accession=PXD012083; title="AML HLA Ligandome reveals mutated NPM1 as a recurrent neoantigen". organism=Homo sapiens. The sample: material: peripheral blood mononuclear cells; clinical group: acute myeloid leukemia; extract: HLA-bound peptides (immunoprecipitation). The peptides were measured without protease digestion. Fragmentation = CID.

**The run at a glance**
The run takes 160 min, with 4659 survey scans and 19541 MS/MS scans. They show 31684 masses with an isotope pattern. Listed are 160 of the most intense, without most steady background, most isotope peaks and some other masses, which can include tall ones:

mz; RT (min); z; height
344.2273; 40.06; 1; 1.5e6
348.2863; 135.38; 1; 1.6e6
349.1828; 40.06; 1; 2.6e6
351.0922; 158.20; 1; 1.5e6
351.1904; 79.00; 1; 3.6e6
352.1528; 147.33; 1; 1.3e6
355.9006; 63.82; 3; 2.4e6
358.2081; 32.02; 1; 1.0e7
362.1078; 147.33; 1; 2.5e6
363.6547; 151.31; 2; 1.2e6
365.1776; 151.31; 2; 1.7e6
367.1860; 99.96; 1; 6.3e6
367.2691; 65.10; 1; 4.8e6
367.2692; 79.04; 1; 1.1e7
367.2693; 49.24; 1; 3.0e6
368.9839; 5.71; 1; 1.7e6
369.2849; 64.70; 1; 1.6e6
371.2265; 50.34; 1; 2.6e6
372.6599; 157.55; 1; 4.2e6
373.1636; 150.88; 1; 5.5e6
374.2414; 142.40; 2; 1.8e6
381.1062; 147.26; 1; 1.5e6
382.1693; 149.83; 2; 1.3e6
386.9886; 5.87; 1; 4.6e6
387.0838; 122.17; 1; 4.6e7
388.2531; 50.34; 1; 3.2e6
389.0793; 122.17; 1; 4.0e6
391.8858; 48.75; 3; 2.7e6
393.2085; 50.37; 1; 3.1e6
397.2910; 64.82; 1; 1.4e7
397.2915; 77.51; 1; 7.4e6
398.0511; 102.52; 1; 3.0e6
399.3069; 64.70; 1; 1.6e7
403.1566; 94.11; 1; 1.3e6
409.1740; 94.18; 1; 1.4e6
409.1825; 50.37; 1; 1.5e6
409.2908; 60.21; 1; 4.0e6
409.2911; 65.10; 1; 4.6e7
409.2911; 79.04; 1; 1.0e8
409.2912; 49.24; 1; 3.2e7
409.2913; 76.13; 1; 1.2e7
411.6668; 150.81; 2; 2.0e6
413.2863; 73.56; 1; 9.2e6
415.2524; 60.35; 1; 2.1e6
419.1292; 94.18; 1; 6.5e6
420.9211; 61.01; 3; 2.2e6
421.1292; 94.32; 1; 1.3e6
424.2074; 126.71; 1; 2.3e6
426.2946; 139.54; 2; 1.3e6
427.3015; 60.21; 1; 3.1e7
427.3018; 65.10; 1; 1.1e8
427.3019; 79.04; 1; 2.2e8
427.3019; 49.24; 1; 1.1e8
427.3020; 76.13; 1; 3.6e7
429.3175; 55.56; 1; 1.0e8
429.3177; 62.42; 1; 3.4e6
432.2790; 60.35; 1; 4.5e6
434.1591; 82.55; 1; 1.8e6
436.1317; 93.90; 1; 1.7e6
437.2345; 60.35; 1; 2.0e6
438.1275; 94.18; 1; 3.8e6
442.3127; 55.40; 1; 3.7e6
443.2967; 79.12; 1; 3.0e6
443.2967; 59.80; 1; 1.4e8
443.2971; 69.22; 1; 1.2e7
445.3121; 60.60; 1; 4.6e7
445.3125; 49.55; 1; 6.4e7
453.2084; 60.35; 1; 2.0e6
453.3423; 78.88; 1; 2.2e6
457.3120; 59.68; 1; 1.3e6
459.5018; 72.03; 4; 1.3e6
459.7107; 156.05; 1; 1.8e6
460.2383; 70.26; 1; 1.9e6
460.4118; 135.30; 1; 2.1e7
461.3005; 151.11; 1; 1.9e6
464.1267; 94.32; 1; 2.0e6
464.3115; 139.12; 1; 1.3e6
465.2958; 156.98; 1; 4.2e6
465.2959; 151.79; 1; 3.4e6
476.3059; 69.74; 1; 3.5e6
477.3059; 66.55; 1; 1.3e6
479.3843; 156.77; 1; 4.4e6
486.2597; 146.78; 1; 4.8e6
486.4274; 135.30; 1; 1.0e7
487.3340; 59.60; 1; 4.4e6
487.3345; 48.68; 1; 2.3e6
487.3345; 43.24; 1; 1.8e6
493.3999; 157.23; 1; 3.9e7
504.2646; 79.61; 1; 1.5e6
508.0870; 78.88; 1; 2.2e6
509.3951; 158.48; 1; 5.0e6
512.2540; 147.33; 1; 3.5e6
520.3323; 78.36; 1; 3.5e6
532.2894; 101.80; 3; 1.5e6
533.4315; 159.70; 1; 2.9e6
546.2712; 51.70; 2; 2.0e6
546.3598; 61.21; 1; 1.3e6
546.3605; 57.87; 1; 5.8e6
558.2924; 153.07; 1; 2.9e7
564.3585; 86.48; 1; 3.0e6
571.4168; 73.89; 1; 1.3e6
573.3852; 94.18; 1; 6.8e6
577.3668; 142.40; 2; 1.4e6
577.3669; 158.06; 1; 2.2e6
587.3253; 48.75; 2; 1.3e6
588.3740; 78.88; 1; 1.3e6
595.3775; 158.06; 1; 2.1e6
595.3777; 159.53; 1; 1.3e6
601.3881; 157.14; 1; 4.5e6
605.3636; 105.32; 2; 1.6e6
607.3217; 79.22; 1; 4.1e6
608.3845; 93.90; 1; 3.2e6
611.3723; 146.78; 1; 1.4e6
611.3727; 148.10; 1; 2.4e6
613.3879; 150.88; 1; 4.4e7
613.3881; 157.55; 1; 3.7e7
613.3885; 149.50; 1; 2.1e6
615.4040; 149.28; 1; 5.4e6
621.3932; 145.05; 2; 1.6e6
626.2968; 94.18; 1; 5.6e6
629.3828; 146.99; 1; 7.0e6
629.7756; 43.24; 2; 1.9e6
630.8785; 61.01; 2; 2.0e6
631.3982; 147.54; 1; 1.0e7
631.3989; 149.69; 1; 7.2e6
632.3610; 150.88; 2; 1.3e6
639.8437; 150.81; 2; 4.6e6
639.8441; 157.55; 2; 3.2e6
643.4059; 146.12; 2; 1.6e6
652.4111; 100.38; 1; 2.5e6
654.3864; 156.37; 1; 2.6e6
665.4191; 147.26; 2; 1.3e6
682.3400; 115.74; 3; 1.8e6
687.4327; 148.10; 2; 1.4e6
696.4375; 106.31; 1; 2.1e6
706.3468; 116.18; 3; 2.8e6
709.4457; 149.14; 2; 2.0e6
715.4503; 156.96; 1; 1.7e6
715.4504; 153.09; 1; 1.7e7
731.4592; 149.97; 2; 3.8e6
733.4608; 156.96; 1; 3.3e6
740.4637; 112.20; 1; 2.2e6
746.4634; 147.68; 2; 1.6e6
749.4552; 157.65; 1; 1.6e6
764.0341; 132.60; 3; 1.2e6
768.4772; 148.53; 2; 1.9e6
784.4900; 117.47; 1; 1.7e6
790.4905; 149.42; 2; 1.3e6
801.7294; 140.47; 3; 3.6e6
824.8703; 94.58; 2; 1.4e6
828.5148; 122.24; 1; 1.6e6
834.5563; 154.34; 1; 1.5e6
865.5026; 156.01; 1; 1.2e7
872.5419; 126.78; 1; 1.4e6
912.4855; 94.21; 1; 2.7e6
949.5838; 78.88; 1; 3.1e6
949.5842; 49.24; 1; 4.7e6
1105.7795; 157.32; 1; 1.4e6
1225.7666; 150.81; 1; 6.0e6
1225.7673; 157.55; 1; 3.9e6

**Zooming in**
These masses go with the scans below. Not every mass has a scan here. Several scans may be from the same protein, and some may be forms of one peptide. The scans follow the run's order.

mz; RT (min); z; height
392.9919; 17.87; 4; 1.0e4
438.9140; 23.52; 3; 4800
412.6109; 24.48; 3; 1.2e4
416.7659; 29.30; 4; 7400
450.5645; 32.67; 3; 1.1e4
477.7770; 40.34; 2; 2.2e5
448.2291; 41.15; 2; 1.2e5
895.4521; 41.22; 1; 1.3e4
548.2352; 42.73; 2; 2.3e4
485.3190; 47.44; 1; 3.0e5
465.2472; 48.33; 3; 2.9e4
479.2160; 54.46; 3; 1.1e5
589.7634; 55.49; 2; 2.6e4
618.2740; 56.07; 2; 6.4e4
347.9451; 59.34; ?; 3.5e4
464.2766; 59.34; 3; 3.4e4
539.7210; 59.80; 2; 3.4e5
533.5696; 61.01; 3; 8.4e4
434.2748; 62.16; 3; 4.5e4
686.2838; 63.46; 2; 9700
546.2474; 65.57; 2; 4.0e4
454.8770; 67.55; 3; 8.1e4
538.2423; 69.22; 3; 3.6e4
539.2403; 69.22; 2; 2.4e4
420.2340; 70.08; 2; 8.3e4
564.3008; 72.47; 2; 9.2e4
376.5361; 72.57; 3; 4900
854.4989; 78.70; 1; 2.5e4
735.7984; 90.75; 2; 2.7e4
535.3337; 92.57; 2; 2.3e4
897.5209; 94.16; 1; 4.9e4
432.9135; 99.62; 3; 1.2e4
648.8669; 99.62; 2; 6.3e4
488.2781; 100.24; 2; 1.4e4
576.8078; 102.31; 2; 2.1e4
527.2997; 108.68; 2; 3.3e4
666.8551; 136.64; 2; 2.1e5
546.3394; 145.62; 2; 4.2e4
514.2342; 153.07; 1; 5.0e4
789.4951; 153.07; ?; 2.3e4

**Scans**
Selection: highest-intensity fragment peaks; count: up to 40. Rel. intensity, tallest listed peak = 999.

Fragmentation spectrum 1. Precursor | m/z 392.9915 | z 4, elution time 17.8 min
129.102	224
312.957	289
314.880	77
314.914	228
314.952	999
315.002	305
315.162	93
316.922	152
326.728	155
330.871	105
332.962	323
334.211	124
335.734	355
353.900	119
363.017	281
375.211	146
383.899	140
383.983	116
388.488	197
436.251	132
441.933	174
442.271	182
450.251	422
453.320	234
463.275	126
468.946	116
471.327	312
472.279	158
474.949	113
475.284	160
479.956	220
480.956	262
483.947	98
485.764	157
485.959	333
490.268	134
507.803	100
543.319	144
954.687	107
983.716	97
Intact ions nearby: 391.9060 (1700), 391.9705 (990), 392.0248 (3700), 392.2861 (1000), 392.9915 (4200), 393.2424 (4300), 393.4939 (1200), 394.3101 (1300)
Leading candidate: LNKKAASGEAKPKVK [0.99]
Source protein: Histone H1.2 (H1-2, P16403)
Peak annotations: 129.10 y1-H2O | 335.73 y6++ | 388.49 prec-H2O++++ | 441.93 b13+++ | 442.27 b13+++ 13C | 450.25 b9++ | 453.32 y4-H2O | 463.28 y9-H2O++ | 471.33 y4 | 472.28 y9++ | 474.95 b14+++ | 475.28 b14+++ 13C | 485.76 b10++ | 485.96 y14+++ | 507.80 y10++ | 543.32 y11++

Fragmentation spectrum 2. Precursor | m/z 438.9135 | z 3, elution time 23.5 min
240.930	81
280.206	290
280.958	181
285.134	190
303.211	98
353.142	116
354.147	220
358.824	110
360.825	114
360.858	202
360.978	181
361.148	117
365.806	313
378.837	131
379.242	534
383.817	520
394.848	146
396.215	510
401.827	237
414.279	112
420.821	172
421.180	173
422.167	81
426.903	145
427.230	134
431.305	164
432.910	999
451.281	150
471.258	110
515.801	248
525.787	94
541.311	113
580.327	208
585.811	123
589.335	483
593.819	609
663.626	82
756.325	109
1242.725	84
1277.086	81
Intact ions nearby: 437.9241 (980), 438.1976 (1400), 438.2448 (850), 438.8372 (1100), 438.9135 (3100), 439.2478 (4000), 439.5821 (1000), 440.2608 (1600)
Leading candidate: HFELGGDKKRK [0.99]
Source protein: Large ribosomal subunit protein eL42 (RPL36A, P83881) (or a close relative)
Peak annotations: 280.21 y4++ | 285.13 b2 | 303.21 y2 | 414.28 y3-NH3 | 431.31 y3 | 432.91 prec-H2O+++ | 451.28 y8++ | 515.80 y9++ | 580.33 y10-H2O++ | 589.34 y10++ | 756.33 b7

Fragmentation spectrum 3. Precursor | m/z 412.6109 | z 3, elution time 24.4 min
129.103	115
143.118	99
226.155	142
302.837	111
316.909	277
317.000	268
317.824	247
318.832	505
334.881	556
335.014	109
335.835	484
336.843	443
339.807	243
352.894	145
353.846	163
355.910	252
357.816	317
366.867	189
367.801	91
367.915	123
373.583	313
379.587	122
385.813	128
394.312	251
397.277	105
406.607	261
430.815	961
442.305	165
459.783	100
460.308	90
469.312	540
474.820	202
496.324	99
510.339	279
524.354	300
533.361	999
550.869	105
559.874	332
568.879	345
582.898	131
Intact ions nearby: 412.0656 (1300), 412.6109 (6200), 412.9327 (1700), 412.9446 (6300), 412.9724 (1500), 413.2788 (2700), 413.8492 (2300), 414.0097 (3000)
Leading candidate: AVKPKAAKPKVV [0.99]
Source protein: Histone H1.2 (H1-2, P16403)
Peak annotations: 143.12 a2 | 355.91 y10+++ | 406.61 prec-H2O+++ | 442.31 y4 | 469.31 y9++ | 496.32 PKAAK internal | 510.34 b10++ | 524.35 b5 | 533.36 y10++ | 550.87 b11-H2O++ | 559.87 b11++ | 582.90 y11++

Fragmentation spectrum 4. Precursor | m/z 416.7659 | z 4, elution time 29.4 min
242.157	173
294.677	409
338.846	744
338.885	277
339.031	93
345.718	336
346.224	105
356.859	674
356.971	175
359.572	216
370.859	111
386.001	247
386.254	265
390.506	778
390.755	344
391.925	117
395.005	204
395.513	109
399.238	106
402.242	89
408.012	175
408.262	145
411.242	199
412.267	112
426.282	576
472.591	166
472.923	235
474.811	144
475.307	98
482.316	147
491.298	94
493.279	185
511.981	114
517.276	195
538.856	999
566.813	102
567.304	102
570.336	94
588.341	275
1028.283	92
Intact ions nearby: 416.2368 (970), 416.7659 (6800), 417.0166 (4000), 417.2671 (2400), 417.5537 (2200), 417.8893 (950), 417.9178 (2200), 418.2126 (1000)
Leading candidate: IAQRRILPKPTRKS [0.90]
Source protein: Small ribosomal subunit protein eS7 (RPS7, P62081)
Peak annotations: 294.68 y5++ | 359.57 b9+++ | 386.25 TRK internal | 391.93 b10+++ | 412.27 prec-H2O++++ | 426.28 b7++ | 474.81 b8++ | 491.30 y4 | 538.86 b9++ | 570.34 y5-H2O | 588.34 y5

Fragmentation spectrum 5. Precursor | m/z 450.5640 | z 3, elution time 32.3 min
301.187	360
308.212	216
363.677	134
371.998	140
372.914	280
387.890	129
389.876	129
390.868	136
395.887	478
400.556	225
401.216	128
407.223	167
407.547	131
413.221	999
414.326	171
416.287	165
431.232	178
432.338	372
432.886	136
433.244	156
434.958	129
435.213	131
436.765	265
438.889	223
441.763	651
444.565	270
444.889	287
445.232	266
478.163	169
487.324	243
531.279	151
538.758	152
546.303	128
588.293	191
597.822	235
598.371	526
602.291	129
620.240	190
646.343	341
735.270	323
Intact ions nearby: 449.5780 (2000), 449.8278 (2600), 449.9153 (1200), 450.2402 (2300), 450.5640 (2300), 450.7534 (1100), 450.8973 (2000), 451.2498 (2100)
Leading candidate: [Gln->pyro-Glu]-QNHDAADKAAVVK [0.98]
Source protein: Heterogeneous nuclear ribonucleoprotein A0 (HNRNPA0, Q13151)
Peak annotations: 308.21 y6++ | 416.29 y4 | 436.77 y9++ | 444.57 prec-H2O+++ | 444.89 prec-NH3+++ | 478.16 b4 | 487.32 y5 | 602.29 b12++ | 620.24 b6 | 735.27 b7

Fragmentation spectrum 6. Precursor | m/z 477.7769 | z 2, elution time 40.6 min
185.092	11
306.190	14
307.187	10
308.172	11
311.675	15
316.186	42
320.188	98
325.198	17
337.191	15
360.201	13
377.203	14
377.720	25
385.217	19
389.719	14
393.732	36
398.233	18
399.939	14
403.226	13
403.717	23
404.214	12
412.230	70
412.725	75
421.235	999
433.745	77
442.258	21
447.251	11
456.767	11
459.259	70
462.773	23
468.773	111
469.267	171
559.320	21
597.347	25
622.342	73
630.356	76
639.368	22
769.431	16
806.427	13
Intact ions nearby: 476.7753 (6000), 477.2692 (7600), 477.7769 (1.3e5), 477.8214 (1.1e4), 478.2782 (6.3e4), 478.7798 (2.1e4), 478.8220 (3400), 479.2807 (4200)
Leading candidate: ARSPARISP [0.30]
Source protein: AT-rich interactive domain-containing protein 4A (ARID4A, P29374), if the peptide is right
Peak annotations: 185.09 y2-H2O | 311.68 b6-NH3++ | 316.19 y3 | 320.19 b6++ | 325.20 PAR internal | 412.23 b4 | 433.75 y8-NH3++ | 442.26 y8++ | 468.77 prec-H2O++ | 469.27 prec-NH3++ | 622.34 b6-NH3 | 639.37 b6

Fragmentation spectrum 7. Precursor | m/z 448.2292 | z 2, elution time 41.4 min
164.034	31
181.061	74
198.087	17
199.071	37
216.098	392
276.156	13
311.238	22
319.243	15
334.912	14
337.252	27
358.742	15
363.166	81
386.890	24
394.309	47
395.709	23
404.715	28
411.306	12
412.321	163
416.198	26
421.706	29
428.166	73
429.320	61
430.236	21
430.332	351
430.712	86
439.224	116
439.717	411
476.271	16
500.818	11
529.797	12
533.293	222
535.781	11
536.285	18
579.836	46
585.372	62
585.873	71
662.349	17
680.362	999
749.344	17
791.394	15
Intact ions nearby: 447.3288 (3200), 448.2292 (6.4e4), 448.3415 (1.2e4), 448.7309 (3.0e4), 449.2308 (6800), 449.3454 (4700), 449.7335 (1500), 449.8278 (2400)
Leading candidate: SQFGTVEK [0.99]
Source protein: Heterogeneous nuclear ribonucleoprotein A0 (HNRNPA0, Q13151)
Peak annotations: 198.09 b2-H2O | 199.07 b2-NH3 | 216.10 b2 | 276.16 y2 | 363.17 b3 | 395.71 y7-H2O++ | 404.72 y7++ | 439.22 prec-H2O++ | 439.72 prec-NH3++ | 476.27 y4 | 533.29 y5 | 662.35 y6-H2O | 680.36 y6 | 749.34 b7 | 791.39 y7-NH3

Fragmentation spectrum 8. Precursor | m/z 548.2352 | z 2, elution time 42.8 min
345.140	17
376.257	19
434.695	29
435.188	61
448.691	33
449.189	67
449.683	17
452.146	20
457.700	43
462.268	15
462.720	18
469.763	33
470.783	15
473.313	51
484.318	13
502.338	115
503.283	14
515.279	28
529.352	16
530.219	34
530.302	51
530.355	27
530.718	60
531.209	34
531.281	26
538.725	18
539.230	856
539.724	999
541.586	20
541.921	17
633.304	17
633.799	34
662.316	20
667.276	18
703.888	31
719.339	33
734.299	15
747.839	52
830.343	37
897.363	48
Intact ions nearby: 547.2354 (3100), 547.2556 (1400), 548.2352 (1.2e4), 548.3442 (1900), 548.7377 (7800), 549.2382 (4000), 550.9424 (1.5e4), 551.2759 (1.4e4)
Leading candidate: QHYHQGYY [0.95]
Source protein: Heterogeneous nuclear ribonucleoprotein U (HNRNPU, Q00839)
Peak annotations: 345.14 y2 | 448.69 b7-H2O++ | 449.19 b7-NH3++ | 457.70 b7++ | 530.22 y4 | 539.23 prec-H2O++ | 539.72 prec-NH3++ | 667.28 y5 | 734.30 b6-NH3 | 830.34 y6 | 897.36 b7-NH3

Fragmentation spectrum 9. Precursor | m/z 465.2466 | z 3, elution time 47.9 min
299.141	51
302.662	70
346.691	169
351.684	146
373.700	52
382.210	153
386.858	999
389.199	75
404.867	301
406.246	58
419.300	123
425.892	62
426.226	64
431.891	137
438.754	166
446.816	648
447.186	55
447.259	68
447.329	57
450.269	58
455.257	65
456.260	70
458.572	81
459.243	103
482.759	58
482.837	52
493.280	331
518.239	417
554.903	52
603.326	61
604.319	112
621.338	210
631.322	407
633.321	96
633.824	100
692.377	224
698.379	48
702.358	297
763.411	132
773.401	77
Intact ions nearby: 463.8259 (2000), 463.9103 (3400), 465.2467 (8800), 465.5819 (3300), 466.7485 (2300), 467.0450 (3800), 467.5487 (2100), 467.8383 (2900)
Leading candidate: RTMELAAQSMKK [0.99]
Source protein: Charged multivesicular body protein 4a (CHMP4A, Q9BY43)
Peak annotations: 302.66 y5-NH3++ | 346.69 y6++ | 351.68 b6++ | 373.70 y7-NH3++ | 382.21 y7++ | 389.20 b3 | 406.25 y3 | 438.75 y8++ | 459.24 prec-H2O+++ | 493.28 y4 | 518.24 b4 | 603.33 y5-H2O | 604.32 y5-NH3 | 621.34 y5 | 631.32 b5 | 692.38 y6 | 702.36 b6 | 763.41 y7 | 773.40 b7

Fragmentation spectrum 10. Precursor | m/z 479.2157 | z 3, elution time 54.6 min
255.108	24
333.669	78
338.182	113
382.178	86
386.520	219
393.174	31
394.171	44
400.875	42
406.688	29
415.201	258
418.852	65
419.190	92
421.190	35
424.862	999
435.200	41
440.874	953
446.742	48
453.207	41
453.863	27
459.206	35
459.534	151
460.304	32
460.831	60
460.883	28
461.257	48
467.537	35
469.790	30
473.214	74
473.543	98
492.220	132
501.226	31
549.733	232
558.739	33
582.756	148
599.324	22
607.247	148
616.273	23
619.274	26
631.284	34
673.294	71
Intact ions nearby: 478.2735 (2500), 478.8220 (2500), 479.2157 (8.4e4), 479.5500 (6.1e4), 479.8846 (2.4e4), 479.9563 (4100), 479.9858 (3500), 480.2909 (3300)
Leading candidate: DRGYDRGYDRY [0.99]
Source protein: Transformer-2 protein homolog alpha (TRA2A, Q13595)
Peak annotations: 255.11 b2-NH3 | 338.18 y2 | 382.18 b6++ | 406.69 y6-NH3++ | 415.20 y6++ | 435.20 y3-H2O | 440.87 y10+++ | 453.21 y3 | 473.21 prec-H2O+++ | 473.54 prec-NH3+++ | 492.22 b4 | 549.73 b9++ | 582.76 y9++ | 607.25 b5 | 616.27 y4 | 619.27 b10-NH3++ | 673.29 y5

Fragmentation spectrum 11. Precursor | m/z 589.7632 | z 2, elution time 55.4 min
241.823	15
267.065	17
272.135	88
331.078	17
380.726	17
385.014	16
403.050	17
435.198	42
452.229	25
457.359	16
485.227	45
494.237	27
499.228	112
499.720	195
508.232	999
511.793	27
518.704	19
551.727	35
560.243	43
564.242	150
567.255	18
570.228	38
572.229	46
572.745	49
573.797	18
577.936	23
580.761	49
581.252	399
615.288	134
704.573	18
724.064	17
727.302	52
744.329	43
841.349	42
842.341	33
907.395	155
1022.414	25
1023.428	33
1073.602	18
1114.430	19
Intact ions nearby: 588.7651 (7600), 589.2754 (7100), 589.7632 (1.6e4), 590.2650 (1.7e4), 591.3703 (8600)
Leading candidate: RDYEYNRY [0.99]
Source protein: Heterogeneous nuclear ribonucleoprotein U-like protein 2 (HNRNPUL2, Q1KMD3)
Peak annotations: 272.14 b2 | 435.20 b3 | 452.23 y3 | 499.23 b7++ | 564.24 b4 | 580.76 prec-H2O++ | 581.25 prec-NH3++ | 615.29 y4 | 727.30 b5 | 744.33 y5 | 841.35 b6 | 907.40 y6 | 1022.41 y7

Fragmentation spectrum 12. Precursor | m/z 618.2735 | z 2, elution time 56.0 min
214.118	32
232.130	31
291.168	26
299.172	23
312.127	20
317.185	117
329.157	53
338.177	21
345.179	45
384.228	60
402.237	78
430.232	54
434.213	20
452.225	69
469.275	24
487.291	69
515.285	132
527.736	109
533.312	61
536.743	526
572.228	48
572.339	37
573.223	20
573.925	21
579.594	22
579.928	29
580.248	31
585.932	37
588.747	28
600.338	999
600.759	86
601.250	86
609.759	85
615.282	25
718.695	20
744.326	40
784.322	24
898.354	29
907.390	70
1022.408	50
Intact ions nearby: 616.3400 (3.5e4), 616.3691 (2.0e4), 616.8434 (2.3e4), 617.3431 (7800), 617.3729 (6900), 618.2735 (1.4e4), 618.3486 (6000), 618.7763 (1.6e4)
Compared with scan 11, the neutral mass is about 57.02 Da heavier. Shared peaks include that scan's y3, y4, y5, y6 and y7. Shifted by that mass, divided by the ion's charge: that scan's b2 to 329.16 (b3 here), b5 to 784.32 (b6 here), b6 to 898.35 (b7 here), b7++ to 527.74 (b8++ here).
Leading candidate: GRDYEYNRY [0.99]
Source protein: Heterogeneous nuclear ribonucleoprotein U-like protein 2 (HNRNPUL2, Q1KMD3)
Peak annotations: 312.13 b3-NH3 | 329.16 b3 | 338.18 y2 | 434.21 y3-H2O | 452.23 y3 | 527.74 b8++ | 609.76 prec-NH3++ | 615.28 y4 | 744.33 y5 | 784.32 b6 | 898.35 b7 | 907.39 y6 | 1022.41 y7

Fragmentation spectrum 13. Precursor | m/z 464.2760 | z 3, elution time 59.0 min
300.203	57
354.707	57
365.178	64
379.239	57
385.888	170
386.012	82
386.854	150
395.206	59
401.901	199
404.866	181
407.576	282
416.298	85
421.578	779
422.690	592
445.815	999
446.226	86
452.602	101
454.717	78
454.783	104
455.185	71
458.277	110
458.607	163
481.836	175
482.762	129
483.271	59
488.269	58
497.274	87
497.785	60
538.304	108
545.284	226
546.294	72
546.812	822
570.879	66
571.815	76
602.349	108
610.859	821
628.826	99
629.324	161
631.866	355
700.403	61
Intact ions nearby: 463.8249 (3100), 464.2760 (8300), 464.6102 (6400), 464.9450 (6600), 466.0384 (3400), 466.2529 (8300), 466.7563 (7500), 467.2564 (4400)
Leading candidate: GLKVREYELRK [0.99]
Source protein: Large ribosomal subunit protein uL5 (RPL11, P62913)
Peak annotations: 354.71 y5++ | 407.58 y9+++ | 416.30 y3 | 458.28 prec-H2O+++ | 458.61 prec-NH3+++ | 488.27 b8++ | 497.27 y7++ | 538.30 y8-NH3++ | 546.81 y8++ | 602.35 y9-NH3++ | 610.86 y9++

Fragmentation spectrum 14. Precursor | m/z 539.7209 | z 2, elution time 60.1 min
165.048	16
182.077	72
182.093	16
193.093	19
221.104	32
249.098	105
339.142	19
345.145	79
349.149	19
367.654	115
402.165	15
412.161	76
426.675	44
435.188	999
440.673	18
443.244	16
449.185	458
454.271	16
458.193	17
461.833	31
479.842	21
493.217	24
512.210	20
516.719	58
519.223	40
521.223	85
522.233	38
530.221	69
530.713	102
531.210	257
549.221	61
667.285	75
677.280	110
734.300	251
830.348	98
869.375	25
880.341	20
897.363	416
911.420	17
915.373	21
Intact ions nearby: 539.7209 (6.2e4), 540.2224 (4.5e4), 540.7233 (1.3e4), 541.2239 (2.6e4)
Relative to scan 8, the neutral mass is about 17.03 Da lighter. The peaks in common include scan 8's y2, y4, y5 and y6. Shifted by that mass, divided by the ion's charge: that scan's b7++ to 449.19.
Leading candidate: [Gln->pyro-Glu]-QHYHQGYY [0.99]
Source protein: Heterogeneous nuclear ribonucleoprotein U (HNRNPU, Q00839)
Peak annotations: 221.10 a2 | 249.10 b2 | 339.14 b5++ | 345.15 y2 | 349.15 QGY internal | 367.65 b6++ | 402.17 y3 | 412.16 b3 | 440.67 b7-NH3++ | 449.19 b7++ | 512.21 y4-H2O | 521.22 a4 | 530.22 y4 | 530.71 prec-H2O++ | 531.21 prec-NH3++ | 549.22 b4 | 667.29 y5 | 677.28 b5 | 734.30 b6 | 830.35 y6 | 880.34 b7-NH3 | 897.36 b7

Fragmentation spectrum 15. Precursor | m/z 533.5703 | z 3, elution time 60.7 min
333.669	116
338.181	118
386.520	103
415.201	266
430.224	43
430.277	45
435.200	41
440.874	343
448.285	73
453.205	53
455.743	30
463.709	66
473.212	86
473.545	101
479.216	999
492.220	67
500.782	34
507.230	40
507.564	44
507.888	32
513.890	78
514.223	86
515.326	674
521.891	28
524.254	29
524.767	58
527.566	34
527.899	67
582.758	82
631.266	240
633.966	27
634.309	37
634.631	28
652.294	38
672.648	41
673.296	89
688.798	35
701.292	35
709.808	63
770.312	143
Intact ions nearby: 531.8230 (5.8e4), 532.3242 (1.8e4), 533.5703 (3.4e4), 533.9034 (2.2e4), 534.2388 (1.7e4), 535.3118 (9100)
Relative to scan 10, this peptide measures about 163.06 Da heavier. Recurring here: that scan's y2, y3, y5, y6++, y9++ and y10+++. Moved by the same mass, divided by the ion's charge: that scan's b5 to 770.31 (b6 here), b6++ to 463.71 (b7++ here), b9++ to 631.27 (b10++ here).
Leading candidate: YDRGYDRGYDRY [0.99]
Source protein: Transformer-2 protein homolog alpha (TRA2A, Q13595)
Peak annotations: 338.18 y2 | 415.20 y6++ | 435.20 b3 | 440.87 y10+++ | 453.21 y3 | 463.71 b7++ | 479.22 y11+++ | 492.22 b4 | 527.57 prec-H2O+++ | 527.90 prec-NH3+++ | 582.76 y9++ | 631.27 b10++ | 652.29 y10-NH3++ | 673.30 y5 | 709.81 y11-NH3++ | 770.31 b6

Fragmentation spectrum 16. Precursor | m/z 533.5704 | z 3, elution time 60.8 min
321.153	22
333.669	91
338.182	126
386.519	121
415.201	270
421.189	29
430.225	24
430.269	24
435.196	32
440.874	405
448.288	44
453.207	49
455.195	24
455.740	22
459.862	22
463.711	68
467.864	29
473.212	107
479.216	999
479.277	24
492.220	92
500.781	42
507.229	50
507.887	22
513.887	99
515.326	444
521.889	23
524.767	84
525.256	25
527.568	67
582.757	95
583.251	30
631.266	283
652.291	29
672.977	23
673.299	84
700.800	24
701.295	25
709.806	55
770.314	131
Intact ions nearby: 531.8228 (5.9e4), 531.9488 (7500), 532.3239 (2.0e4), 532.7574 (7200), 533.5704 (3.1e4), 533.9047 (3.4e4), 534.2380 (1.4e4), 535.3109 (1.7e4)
The same precursor as scan 15 and at about the same time. Recurring here: scan 15's b10++, y2, y3, y5, y6++, y9++, y10+++ and y11+++.
Leading candidate: YDRGYDRGYDRY [0.99]
Source protein: Transformer-2 protein homolog alpha (TRA2A, Q13595)
Peak annotations: 321.15 y2-NH3 | 338.18 y2 | 415.20 y6++ | 435.20 b3 | 440.87 y10+++ | 453.21 y3 | 455.20 b7-NH3++ | 463.71 b7++ | 479.22 y11+++ | 492.22 b4 | 527.57 prec-H2O+++ | 582.76 y9++ | 631.27 b10++ | 652.29 y10-NH3++ | 673.30 y5 | 700.80 b11-NH3++ | 709.81 y11-NH3++ | 770.31 b6

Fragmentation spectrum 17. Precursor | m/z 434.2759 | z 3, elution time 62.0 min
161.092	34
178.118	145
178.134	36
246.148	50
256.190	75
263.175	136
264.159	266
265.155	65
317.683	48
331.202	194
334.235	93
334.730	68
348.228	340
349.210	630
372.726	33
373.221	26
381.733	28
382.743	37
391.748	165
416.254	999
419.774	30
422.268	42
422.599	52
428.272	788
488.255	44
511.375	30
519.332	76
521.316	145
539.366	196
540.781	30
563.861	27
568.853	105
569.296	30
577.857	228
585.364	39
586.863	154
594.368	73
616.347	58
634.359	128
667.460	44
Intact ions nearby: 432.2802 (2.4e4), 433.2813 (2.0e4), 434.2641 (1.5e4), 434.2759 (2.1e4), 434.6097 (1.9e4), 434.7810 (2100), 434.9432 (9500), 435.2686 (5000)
Leading candidate: LGRLVKDMKIK [0.99]
Source protein: Small ribosomal subunit protein uS5 (RPS2, P15880)
Peak annotations: 317.68 y5++ | 334.24 b6++ | 372.73 y6-H2O++ | 373.22 y6-NH3++ | 381.73 y6++ | 382.74 b7-H2O++ | 391.75 b7++ | 428.27 prec-H2O+++ | 488.26 DMKI internal | 519.33 y4 | 521.32 b9++ | 539.37 b5 | 568.85 b10-H2O++ | 577.86 b10++ | 585.36 y10-H2O++ | 594.37 y10++ | 616.35 y5-H2O | 634.36 y5 | 667.46 b6

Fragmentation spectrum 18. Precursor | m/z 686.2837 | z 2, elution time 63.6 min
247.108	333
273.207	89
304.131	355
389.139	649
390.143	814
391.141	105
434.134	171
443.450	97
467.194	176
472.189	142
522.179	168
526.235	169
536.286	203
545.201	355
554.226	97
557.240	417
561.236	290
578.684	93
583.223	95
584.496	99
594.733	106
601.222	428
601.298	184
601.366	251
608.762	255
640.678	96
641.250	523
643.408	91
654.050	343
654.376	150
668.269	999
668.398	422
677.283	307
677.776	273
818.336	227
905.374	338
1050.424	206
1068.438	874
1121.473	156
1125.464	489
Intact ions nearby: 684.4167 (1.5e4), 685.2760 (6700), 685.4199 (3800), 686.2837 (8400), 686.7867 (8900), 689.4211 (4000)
Leading candidate: SYSQHQSSYGPM [0.99]
Source protein: Heterogeneous nuclear ribonucleoprotein A0 (HNRNPA0, Q13151)
Peak annotations: 247.11 y2 | 304.13 y3 | 467.19 y4 | 554.23 y5 | 561.24 y10++ | 641.25 y6 | 677.28 prec-H2O++ | 677.78 prec-NH3++ | 818.34 b7 | 905.37 b8 | 1050.42 b9-H2O | 1068.44 b9 | 1121.47 y10 | 1125.46 b10

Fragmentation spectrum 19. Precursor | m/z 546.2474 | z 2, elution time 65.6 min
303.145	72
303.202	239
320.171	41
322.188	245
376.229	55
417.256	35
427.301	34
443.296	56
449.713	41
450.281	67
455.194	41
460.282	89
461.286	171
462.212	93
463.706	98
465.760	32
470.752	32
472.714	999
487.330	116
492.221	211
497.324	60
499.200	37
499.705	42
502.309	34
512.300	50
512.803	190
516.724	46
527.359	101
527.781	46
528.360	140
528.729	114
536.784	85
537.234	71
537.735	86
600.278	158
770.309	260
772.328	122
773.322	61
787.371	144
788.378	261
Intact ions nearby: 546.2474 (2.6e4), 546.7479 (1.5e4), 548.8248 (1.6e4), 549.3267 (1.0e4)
Leading candidate: YRGDYDRF [0.95]
Source protein: Heterogeneous nuclear ribonucleoprotein U-like protein 2 (HNRNPUL2, Q1KMD3)
Peak annotations: 303.15 b2-NH3 | 320.17 b2 | 322.19 y2 | 455.19 b7-NH3++ | 463.71 b7++ | 492.22 b4 | 537.74 prec-NH3++ | 600.28 y4 | 770.31 b6 | 772.33 y6

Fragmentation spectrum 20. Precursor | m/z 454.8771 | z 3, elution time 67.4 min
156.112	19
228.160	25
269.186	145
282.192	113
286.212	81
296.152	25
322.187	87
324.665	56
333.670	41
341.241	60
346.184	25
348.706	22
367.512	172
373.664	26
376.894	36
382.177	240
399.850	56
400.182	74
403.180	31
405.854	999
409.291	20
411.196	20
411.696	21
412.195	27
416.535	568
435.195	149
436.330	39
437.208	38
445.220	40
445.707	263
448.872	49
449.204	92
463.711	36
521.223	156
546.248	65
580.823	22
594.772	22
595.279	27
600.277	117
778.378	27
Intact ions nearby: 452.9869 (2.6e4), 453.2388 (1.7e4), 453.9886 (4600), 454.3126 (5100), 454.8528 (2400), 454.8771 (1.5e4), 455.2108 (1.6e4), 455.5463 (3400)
Leading candidate: DRYRGDYDRF [0.99]
Source protein: Heterogeneous nuclear ribonucleoprotein U-like protein 2 (HNRNPUL2, Q1KMD3)
Peak annotations: 296.15 b4++ | 322.19 y2 | 324.67 b5++ | 373.66 b6-NH3++ | 382.18 b6++ | 416.54 y9+++ | 435.20 b3 | 437.21 y3 | 448.87 prec-H2O+++ | 449.20 prec-NH3+++ | 463.71 b7++ | 521.22 b8++ | 546.25 y8++ | 600.28 y4

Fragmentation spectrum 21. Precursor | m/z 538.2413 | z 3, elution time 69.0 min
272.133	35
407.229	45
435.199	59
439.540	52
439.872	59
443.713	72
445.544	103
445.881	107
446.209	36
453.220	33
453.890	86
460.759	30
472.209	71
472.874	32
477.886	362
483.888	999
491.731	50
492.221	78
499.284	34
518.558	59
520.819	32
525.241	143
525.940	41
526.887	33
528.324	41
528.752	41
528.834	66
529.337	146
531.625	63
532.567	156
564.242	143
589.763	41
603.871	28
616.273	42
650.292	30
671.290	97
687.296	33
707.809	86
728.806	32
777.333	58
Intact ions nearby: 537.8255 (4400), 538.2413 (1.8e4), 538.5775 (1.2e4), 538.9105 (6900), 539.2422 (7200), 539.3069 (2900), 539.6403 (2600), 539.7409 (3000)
Compared with scan 11, the neutral mass is about 434.19 Da heavier. Recurring here: scan 11's b2, b3 and b4.
Leading candidate: RDYEYNRYRDY [0.99]
Source protein: Heterogeneous nuclear ribonucleoprotein U-like protein 2 (HNRNPUL2, Q1KMD3)
Peak annotations: 272.13 b2 | 435.20 b3 | 443.71 y6++ | 525.24 y7++ | 532.57 prec-NH3+++ | 564.24 b4 | 589.76 y8++ | 616.27 y4 | 650.29 b9-NH3++ | 671.29 y9++ | 707.81 b10-NH3++ | 728.81 y10++

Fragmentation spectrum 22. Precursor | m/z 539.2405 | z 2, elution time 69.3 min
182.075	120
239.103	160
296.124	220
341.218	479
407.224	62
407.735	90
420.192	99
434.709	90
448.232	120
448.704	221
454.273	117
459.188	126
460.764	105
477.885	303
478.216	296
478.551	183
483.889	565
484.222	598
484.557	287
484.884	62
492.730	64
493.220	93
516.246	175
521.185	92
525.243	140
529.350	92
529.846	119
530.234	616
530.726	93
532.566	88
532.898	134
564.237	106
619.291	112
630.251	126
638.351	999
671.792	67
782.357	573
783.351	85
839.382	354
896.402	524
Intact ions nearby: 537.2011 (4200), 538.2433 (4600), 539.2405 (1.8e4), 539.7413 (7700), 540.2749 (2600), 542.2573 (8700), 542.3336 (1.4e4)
Leading candidate: RGAYGGGYGGY [0.99]
Source protein: Heterogeneous nuclear ribonucleoprotein H (HNRNPH1, P31943) (or a close relative)
Peak annotations: 239.10 y2 | 296.12 y3 | 420.19 b9++ | 448.23 b4 | 448.70 b10++ | 459.19 y4 | 530.23 prec-H2O++ | 530.73 prec-NH3++ | 619.29 b7 | 630.25 y7 | 782.36 b8 | 839.38 b9 | 896.40 b10

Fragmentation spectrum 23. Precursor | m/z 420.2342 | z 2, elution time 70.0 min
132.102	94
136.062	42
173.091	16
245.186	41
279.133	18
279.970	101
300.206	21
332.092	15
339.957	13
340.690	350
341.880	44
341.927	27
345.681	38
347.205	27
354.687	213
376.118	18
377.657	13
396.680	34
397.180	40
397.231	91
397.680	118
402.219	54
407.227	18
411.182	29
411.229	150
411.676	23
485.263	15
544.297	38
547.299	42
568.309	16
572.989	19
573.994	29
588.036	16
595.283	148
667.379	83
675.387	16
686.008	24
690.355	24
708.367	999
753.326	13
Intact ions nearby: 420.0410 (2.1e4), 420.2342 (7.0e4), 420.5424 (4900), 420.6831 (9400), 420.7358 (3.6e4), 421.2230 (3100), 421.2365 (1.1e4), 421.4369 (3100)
Leading candidate: TAVHDAIL [0.95]
Source protein: Small ribosomal subunit protein eS7 (RPS7, P62081)
Peak annotations: 132.10 y1 | 173.09 b2 | 245.19 y2 | 345.68 b7-H2O++ | 354.69 b7++ | 411.23 prec-H2O++ | 568.31 y5 | 595.28 b6 | 667.38 y6 | 690.36 b7-H2O | 708.37 b7

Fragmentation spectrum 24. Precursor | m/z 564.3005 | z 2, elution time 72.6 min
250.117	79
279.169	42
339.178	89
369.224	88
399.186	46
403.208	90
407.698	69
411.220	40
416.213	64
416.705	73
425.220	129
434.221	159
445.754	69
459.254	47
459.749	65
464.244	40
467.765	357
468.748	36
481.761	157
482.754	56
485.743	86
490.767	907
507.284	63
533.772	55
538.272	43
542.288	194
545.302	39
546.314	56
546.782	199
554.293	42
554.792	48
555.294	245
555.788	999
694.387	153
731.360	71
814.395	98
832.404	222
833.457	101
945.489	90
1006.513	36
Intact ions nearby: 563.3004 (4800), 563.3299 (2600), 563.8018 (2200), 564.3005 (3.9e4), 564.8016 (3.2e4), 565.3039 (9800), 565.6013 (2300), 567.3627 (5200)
Leading candidate: NYRSRATIF [0.99]
Source protein: ATP-dependent RNA helicase DDX54 (DDX54, Q8TDD1)
Peak annotations: 250.12 a2 | 279.17 y2 | 339.18 b5++ | 416.21 b7-H2O++ | 416.71 b7-NH3++ | 425.22 b7++ | 434.22 b3 | 481.76 b8++ | 507.28 y8++ | 555.29 prec-H2O++ | 555.79 prec-NH3++ | 694.39 y6 | 731.36 b6-NH3 | 832.40 b7-NH3 | 833.46 y7-NH3 | 945.49 b8-NH3

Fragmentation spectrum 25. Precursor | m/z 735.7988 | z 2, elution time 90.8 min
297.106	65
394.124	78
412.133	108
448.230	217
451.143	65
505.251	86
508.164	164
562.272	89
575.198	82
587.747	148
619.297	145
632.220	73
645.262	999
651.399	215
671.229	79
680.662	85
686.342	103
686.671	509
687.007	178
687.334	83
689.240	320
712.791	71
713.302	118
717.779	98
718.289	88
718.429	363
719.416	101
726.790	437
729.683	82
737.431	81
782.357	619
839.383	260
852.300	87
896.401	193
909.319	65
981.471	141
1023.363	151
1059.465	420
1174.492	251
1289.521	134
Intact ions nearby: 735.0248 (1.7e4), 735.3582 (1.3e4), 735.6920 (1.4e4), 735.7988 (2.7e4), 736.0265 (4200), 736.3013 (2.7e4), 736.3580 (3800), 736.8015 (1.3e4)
Relative to scan 22, this peptide measures about 393.12 Da heavier. Shared peaks include that scan's b4, b7, b8, b9 and b10. Shifted by that mass, divided by the ion's charge: that scan's b10++ to 645.26 (b13++ here), y2 to 632.22 (y5 here), y3 to 689.24 (y6 here), y4 to 852.30 (y7 here), y7 to 1023.36 (y10 here).
Leading candidate: RGAYGGGYGGYDDY [0.99]
Source protein: Heterogeneous nuclear ribonucleoprotein H (HNRNPH1, P31943) (or a close relative)
Peak annotations: 297.11 y2 | 394.12 y3-H2O | 412.13 y3 | 448.23 b4 | 451.14 GYDD internal | 505.25 b5 | 562.27 b6 | 575.20 y4 | 587.75 b12++ | 619.30 b7 | 632.22 y5 | 645.26 b13++ | 671.23 y6-H2O | 689.24 y6 | 726.79 prec-H2O++ | 782.36 b8 | 839.38 b9 | 852.30 y7 | 896.40 b10 | 909.32 y8 | 1023.36 y10 | 1059.47 b11 | 1174.49 b12 | 1289.52 b13

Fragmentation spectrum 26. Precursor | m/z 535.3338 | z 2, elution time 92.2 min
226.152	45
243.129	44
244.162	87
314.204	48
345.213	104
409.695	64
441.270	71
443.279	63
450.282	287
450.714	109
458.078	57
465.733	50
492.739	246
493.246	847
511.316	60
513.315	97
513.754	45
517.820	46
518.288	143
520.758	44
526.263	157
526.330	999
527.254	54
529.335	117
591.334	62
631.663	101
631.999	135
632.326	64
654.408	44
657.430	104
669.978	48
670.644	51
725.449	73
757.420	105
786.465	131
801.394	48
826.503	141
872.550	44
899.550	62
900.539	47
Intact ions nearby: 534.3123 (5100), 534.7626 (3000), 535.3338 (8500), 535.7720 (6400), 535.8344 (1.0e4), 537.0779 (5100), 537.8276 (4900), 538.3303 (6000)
Leading candidate: GLLEKIATPK [0.99]
Source protein: Glutathione S-transferase kappa 1 (GSTK1, Q9Y2Q3)
Peak annotations: 244.16 y2 | 345.21 y3 | 441.27 y8-H2O++ | 450.28 y8++ | 511.32 y5-H2O | 526.33 prec-H2O++ | 529.34 y5 | 654.41 b6 | 657.43 y6 | 725.45 b7 | 786.47 y7 | 826.50 b8 | 899.55 y8

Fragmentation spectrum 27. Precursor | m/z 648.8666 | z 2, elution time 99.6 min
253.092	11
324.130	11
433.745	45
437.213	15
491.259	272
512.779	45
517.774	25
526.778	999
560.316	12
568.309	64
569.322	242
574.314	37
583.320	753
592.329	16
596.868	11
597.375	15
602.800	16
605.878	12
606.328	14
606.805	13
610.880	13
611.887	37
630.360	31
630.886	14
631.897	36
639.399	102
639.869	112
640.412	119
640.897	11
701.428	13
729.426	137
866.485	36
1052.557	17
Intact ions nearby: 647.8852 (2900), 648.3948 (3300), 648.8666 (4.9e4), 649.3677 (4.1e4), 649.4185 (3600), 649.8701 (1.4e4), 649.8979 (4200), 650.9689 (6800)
Relative to scan 23, this peptide measures about 457.26 Da heavier. Recurring here: that scan's y5. Shifted by that mass, divided by the ion's charge: that scan's b2 to 630.36 (b6 here), b6 to 1052.56 (b10 here), b7++ to 583.32 (b11++ here).
Leading candidate: SRTLTAVHDAIL [0.99]
Source protein: Small ribosomal subunit protein eS7 (RPS7, P62081)
Peak annotations: 253.09 HD internal | 324.13 HDA internal | 433.75 b8++ | 437.21 HDAI internal | 491.26 b9++ | 517.77 b10-H2O++ | 526.78 b10++ | 568.31 y5 | 574.31 b11-H2O++ | 583.32 b11++ | 630.36 b6 | 701.43 a7 | 729.43 b7 | 866.49 b8 | 1052.56 b10

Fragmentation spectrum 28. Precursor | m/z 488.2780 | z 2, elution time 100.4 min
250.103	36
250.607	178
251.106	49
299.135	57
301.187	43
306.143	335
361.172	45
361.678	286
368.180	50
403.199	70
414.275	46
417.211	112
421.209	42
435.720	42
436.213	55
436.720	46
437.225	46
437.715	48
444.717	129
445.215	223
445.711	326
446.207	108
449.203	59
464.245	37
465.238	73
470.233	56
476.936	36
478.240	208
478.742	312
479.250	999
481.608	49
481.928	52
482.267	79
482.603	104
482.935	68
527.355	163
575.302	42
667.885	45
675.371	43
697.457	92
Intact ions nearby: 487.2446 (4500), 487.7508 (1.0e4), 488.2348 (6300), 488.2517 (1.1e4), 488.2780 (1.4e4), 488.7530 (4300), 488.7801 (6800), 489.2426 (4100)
Leading candidate: YDGIILPGK [0.90]
Source protein: Large ribosomal subunit protein uL5 (RPL11, P62913)
Peak annotations: 251.11 a2 | 301.19 y3 | 414.28 y4 | 421.21 a4 | 449.20 b4 | 527.36 y5 | 675.37 b6 | 697.46 y7

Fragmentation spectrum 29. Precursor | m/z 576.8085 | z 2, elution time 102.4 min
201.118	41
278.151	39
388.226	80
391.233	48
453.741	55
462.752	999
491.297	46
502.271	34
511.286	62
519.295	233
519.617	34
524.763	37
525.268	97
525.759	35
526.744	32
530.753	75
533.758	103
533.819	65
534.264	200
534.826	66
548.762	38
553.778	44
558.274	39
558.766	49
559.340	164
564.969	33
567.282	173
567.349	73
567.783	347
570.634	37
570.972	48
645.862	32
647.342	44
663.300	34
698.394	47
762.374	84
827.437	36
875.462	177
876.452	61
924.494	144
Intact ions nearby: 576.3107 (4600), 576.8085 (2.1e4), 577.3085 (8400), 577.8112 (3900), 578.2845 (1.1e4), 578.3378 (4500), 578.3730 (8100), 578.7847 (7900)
Leading candidate: DLPEHAVLKM [0.99]
Source protein: Heterogeneous nuclear ribonucleoprotein U (HNRNPU, Q00839)
Peak annotations: 278.15 y2 | 391.23 y3 | 453.74 y8-H2O++ | 462.75 y8++ | 502.27 b9++ | 519.30 y9++ | 534.26 PEHAV internal | 647.34 PEHAVL internal | 663.30 b6 | 698.39 y6 | 762.37 b7 | 827.44 y7 | 875.46 b8 | 924.49 y8

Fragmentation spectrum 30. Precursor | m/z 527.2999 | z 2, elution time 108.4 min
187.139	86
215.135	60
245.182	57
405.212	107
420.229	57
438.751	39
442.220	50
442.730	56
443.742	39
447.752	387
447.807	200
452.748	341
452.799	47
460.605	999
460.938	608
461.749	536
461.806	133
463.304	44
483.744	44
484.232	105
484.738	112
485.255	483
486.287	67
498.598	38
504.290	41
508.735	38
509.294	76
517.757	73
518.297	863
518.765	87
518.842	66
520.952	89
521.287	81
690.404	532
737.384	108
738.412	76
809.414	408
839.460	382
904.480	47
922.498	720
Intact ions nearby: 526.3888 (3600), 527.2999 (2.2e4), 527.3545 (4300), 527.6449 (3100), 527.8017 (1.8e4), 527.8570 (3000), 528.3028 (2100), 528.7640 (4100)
Compared with scan 23, the neutral mass is about 214.13 Da heavier. Shared peaks include that scan's y2. Shifted by that mass, divided by the ion's charge: scan 23's b6 to 809.41 (b8 here), b7 to 922.50 (b9 here), b7++ to 461.75 (b9++ here).
Leading candidate: TLTAVHDAIL [0.99]
Source protein: Small ribosomal subunit protein eS7 (RPS7, P62081)
Peak annotations: 245.18 y2 | 405.21 b8++ | 420.23 y8++ | 452.75 b9-H2O++ | 461.75 b9++ | 486.29 b5 | 518.30 prec-H2O++ | 738.41 y7 | 809.41 b8 | 839.46 y8 | 904.48 b9-H2O | 922.50 b9

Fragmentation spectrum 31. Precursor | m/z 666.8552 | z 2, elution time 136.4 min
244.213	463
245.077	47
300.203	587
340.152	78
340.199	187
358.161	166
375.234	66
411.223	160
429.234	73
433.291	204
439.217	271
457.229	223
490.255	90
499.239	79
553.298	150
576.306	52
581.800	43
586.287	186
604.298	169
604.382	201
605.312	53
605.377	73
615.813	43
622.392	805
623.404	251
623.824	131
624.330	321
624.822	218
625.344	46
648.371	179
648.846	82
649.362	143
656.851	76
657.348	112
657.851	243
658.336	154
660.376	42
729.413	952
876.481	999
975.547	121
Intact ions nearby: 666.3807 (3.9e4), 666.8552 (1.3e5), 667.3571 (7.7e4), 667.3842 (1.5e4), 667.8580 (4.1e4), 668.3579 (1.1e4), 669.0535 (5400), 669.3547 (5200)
Leading candidate: EDLVFPSEIVGK [0.90]
Source protein: Small ribosomal subunit protein eS7 (RPS7, P62081)
Peak annotations: 245.08 b2 | 340.15 b3-H2O | 358.16 b3 | 429.23 a4 | 439.22 b4-H2O | 457.23 b4 | 576.31 a5 | 586.29 b5-H2O | 604.30 b5 | 657.85 prec-H2O++ | 658.34 prec-NH3++ | 729.41 y7 | 876.48 y8 | 975.55 y9

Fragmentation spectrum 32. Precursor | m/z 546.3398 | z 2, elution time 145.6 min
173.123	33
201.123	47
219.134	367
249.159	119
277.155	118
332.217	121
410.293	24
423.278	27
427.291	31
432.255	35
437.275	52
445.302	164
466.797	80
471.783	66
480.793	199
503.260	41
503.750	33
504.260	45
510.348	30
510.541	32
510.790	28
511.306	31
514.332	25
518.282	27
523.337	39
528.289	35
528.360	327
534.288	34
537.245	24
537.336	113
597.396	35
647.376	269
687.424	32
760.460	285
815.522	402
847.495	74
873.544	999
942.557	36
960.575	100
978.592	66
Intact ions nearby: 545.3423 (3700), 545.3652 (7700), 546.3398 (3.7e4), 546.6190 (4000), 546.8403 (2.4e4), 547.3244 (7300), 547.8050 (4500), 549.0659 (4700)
Leading candidate: IYKELLISL [0.99]
Source protein: Dolichyl-diphosphooligosaccharide--protein glycosyltransferase subunit TMEM258 (TMEM258, P61165)
Peak annotations: 201.12 y2-H2O | 219.13 y2 | 249.16 a2 | 277.16 b2 | 332.22 y3 | 427.29 y4-H2O | 437.28 b7++ | 445.30 y4 | 471.78 b8-H2O++ | 480.79 b8++ | 534.29 b4 | 537.34 prec-H2O++ | 647.38 b5 | 687.42 y6 | 760.46 b6 | 815.52 y7 | 873.54 b7 | 942.56 b8-H2O | 960.58 b8 | 978.59 y8

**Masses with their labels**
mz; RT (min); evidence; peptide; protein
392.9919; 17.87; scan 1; LNKKAASGEAKPKVK; H1-2
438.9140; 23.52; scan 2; HFELGGDKKRK; RPL36A (or a close relative)
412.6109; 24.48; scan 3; AVKPKAAKPKVV; H1-2
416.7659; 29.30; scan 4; IAQRRILPKPTRKS; RPS7
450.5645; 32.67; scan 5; [Gln->pyro-Glu]-QNHDAADKAAVVK; HNRNPA0
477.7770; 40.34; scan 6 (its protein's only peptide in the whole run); ARSPARISP (only a guess); ARID4A, if the peptide is right (rests on one peptide)
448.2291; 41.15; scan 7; SQFGTVEK; HNRNPA0
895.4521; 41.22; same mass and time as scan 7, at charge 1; SQFGTVEK; HNRNPA0
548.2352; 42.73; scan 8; QHYHQGYY; HNRNPU
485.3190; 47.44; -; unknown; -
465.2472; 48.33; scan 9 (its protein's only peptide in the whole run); RTMELAAQSMKK; CHMP4A (rests on one peptide)
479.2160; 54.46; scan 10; DRGYDRGYDRY; TRA2A
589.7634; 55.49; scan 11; RDYEYNRY; HNRNPUL2
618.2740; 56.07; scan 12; GRDYEYNRY; HNRNPUL2
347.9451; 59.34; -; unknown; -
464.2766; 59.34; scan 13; GLKVREYELRK; RPL11
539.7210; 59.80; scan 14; [Gln->pyro-Glu]-QHYHQGYY; HNRNPU
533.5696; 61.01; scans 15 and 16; YDRGYDRGYDRY; TRA2A
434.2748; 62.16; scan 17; LGRLVKDMKIK; RPS2
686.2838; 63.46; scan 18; SYSQHQSSYGPM; HNRNPA0
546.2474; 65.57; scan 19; YRGDYDRF; HNRNPUL2
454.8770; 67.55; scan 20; DRYRGDYDRF; HNRNPUL2
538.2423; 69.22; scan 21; RDYEYNRYRDY; HNRNPUL2
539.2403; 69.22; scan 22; RGAYGGGYGGY; HNRNPH1 (or a close relative)
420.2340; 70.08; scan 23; TAVHDAIL; RPS7
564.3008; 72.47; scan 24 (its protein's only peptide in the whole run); NYRSRATIF; DDX54 (rests on one peptide)
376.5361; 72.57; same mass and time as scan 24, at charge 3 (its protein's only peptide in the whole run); NYRSRATIF; DDX54 (rests on one peptide)
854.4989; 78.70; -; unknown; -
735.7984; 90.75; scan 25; RGAYGGGYGGYDDY; HNRNPH1 (or a close relative)
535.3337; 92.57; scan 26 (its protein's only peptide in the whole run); GLLEKIATPK; GSTK1 (rests on one peptide)
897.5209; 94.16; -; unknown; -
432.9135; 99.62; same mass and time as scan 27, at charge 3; SRTLTAVHDAIL; RPS7
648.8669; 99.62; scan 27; SRTLTAVHDAIL; RPS7
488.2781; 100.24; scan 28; YDGIILPGK; RPL11
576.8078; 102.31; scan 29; DLPEHAVLKM; HNRNPU
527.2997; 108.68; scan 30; TLTAVHDAIL; RPS7
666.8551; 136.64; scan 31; EDLVFPSEIVGK; RPS7
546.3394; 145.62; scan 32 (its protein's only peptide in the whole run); IYKELLISL; TMEM258 (rests on one peptide)
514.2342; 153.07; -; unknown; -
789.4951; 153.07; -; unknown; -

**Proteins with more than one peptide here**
- Scans 1 and 3: 2 peptides of Histone H1.2 (H1-2, P16403). These scans cover residues 107-121 and 192-203 of its 213 residues.
- Scans 4, 23, 27, 30 and 31: 5 peptides of Small ribosomal subunit protein eS7 (RPS7, P62081). These scans cover residues 95-108 and 119-142 of its 194 residues.
- Scans 5, 7 and 18: 3 peptides of Heterogeneous nuclear ribonucleoprotein A0 (HNRNPA0, Q13151). These scans cover residues 119-126, 147-159 and 257-268 of its 305 residues.
- Scans 8, 14 and 29: 2 peptides of Heterogeneous nuclear ribonucleoprotein U (HNRNPU, Q00839). These scans cover residues 627-636 and 818-825 of its 825 residues.
- Scans 10, 15 and 16: 2 peptides of Transformer-2 protein homolog alpha (TRA2A, Q13595). These scans cover residues 238-249 of its 282 residues.
- Scans 11, 12, 19, 20 and 21: 5 peptides of Heterogeneous nuclear ribonucleoprotein U-like protein 2 (HNRNPUL2, Q1KMD3). These scans cover residues 692-701 and 703-714 of its 747 residues.
- Scans 13 and 28: 2 peptides of Large ribosomal subunit protein uL5 (RPL11, P62913). These scans cover residues 86-96 and 170-178 of its 178 residues.
- Scans 22 and 25: 2 peptides of Heterogeneous nuclear ribonucleoprotein H (HNRNPH1, P31943). These scans cover residues 233-246 of its 449 residues. Each could also come from a close relative.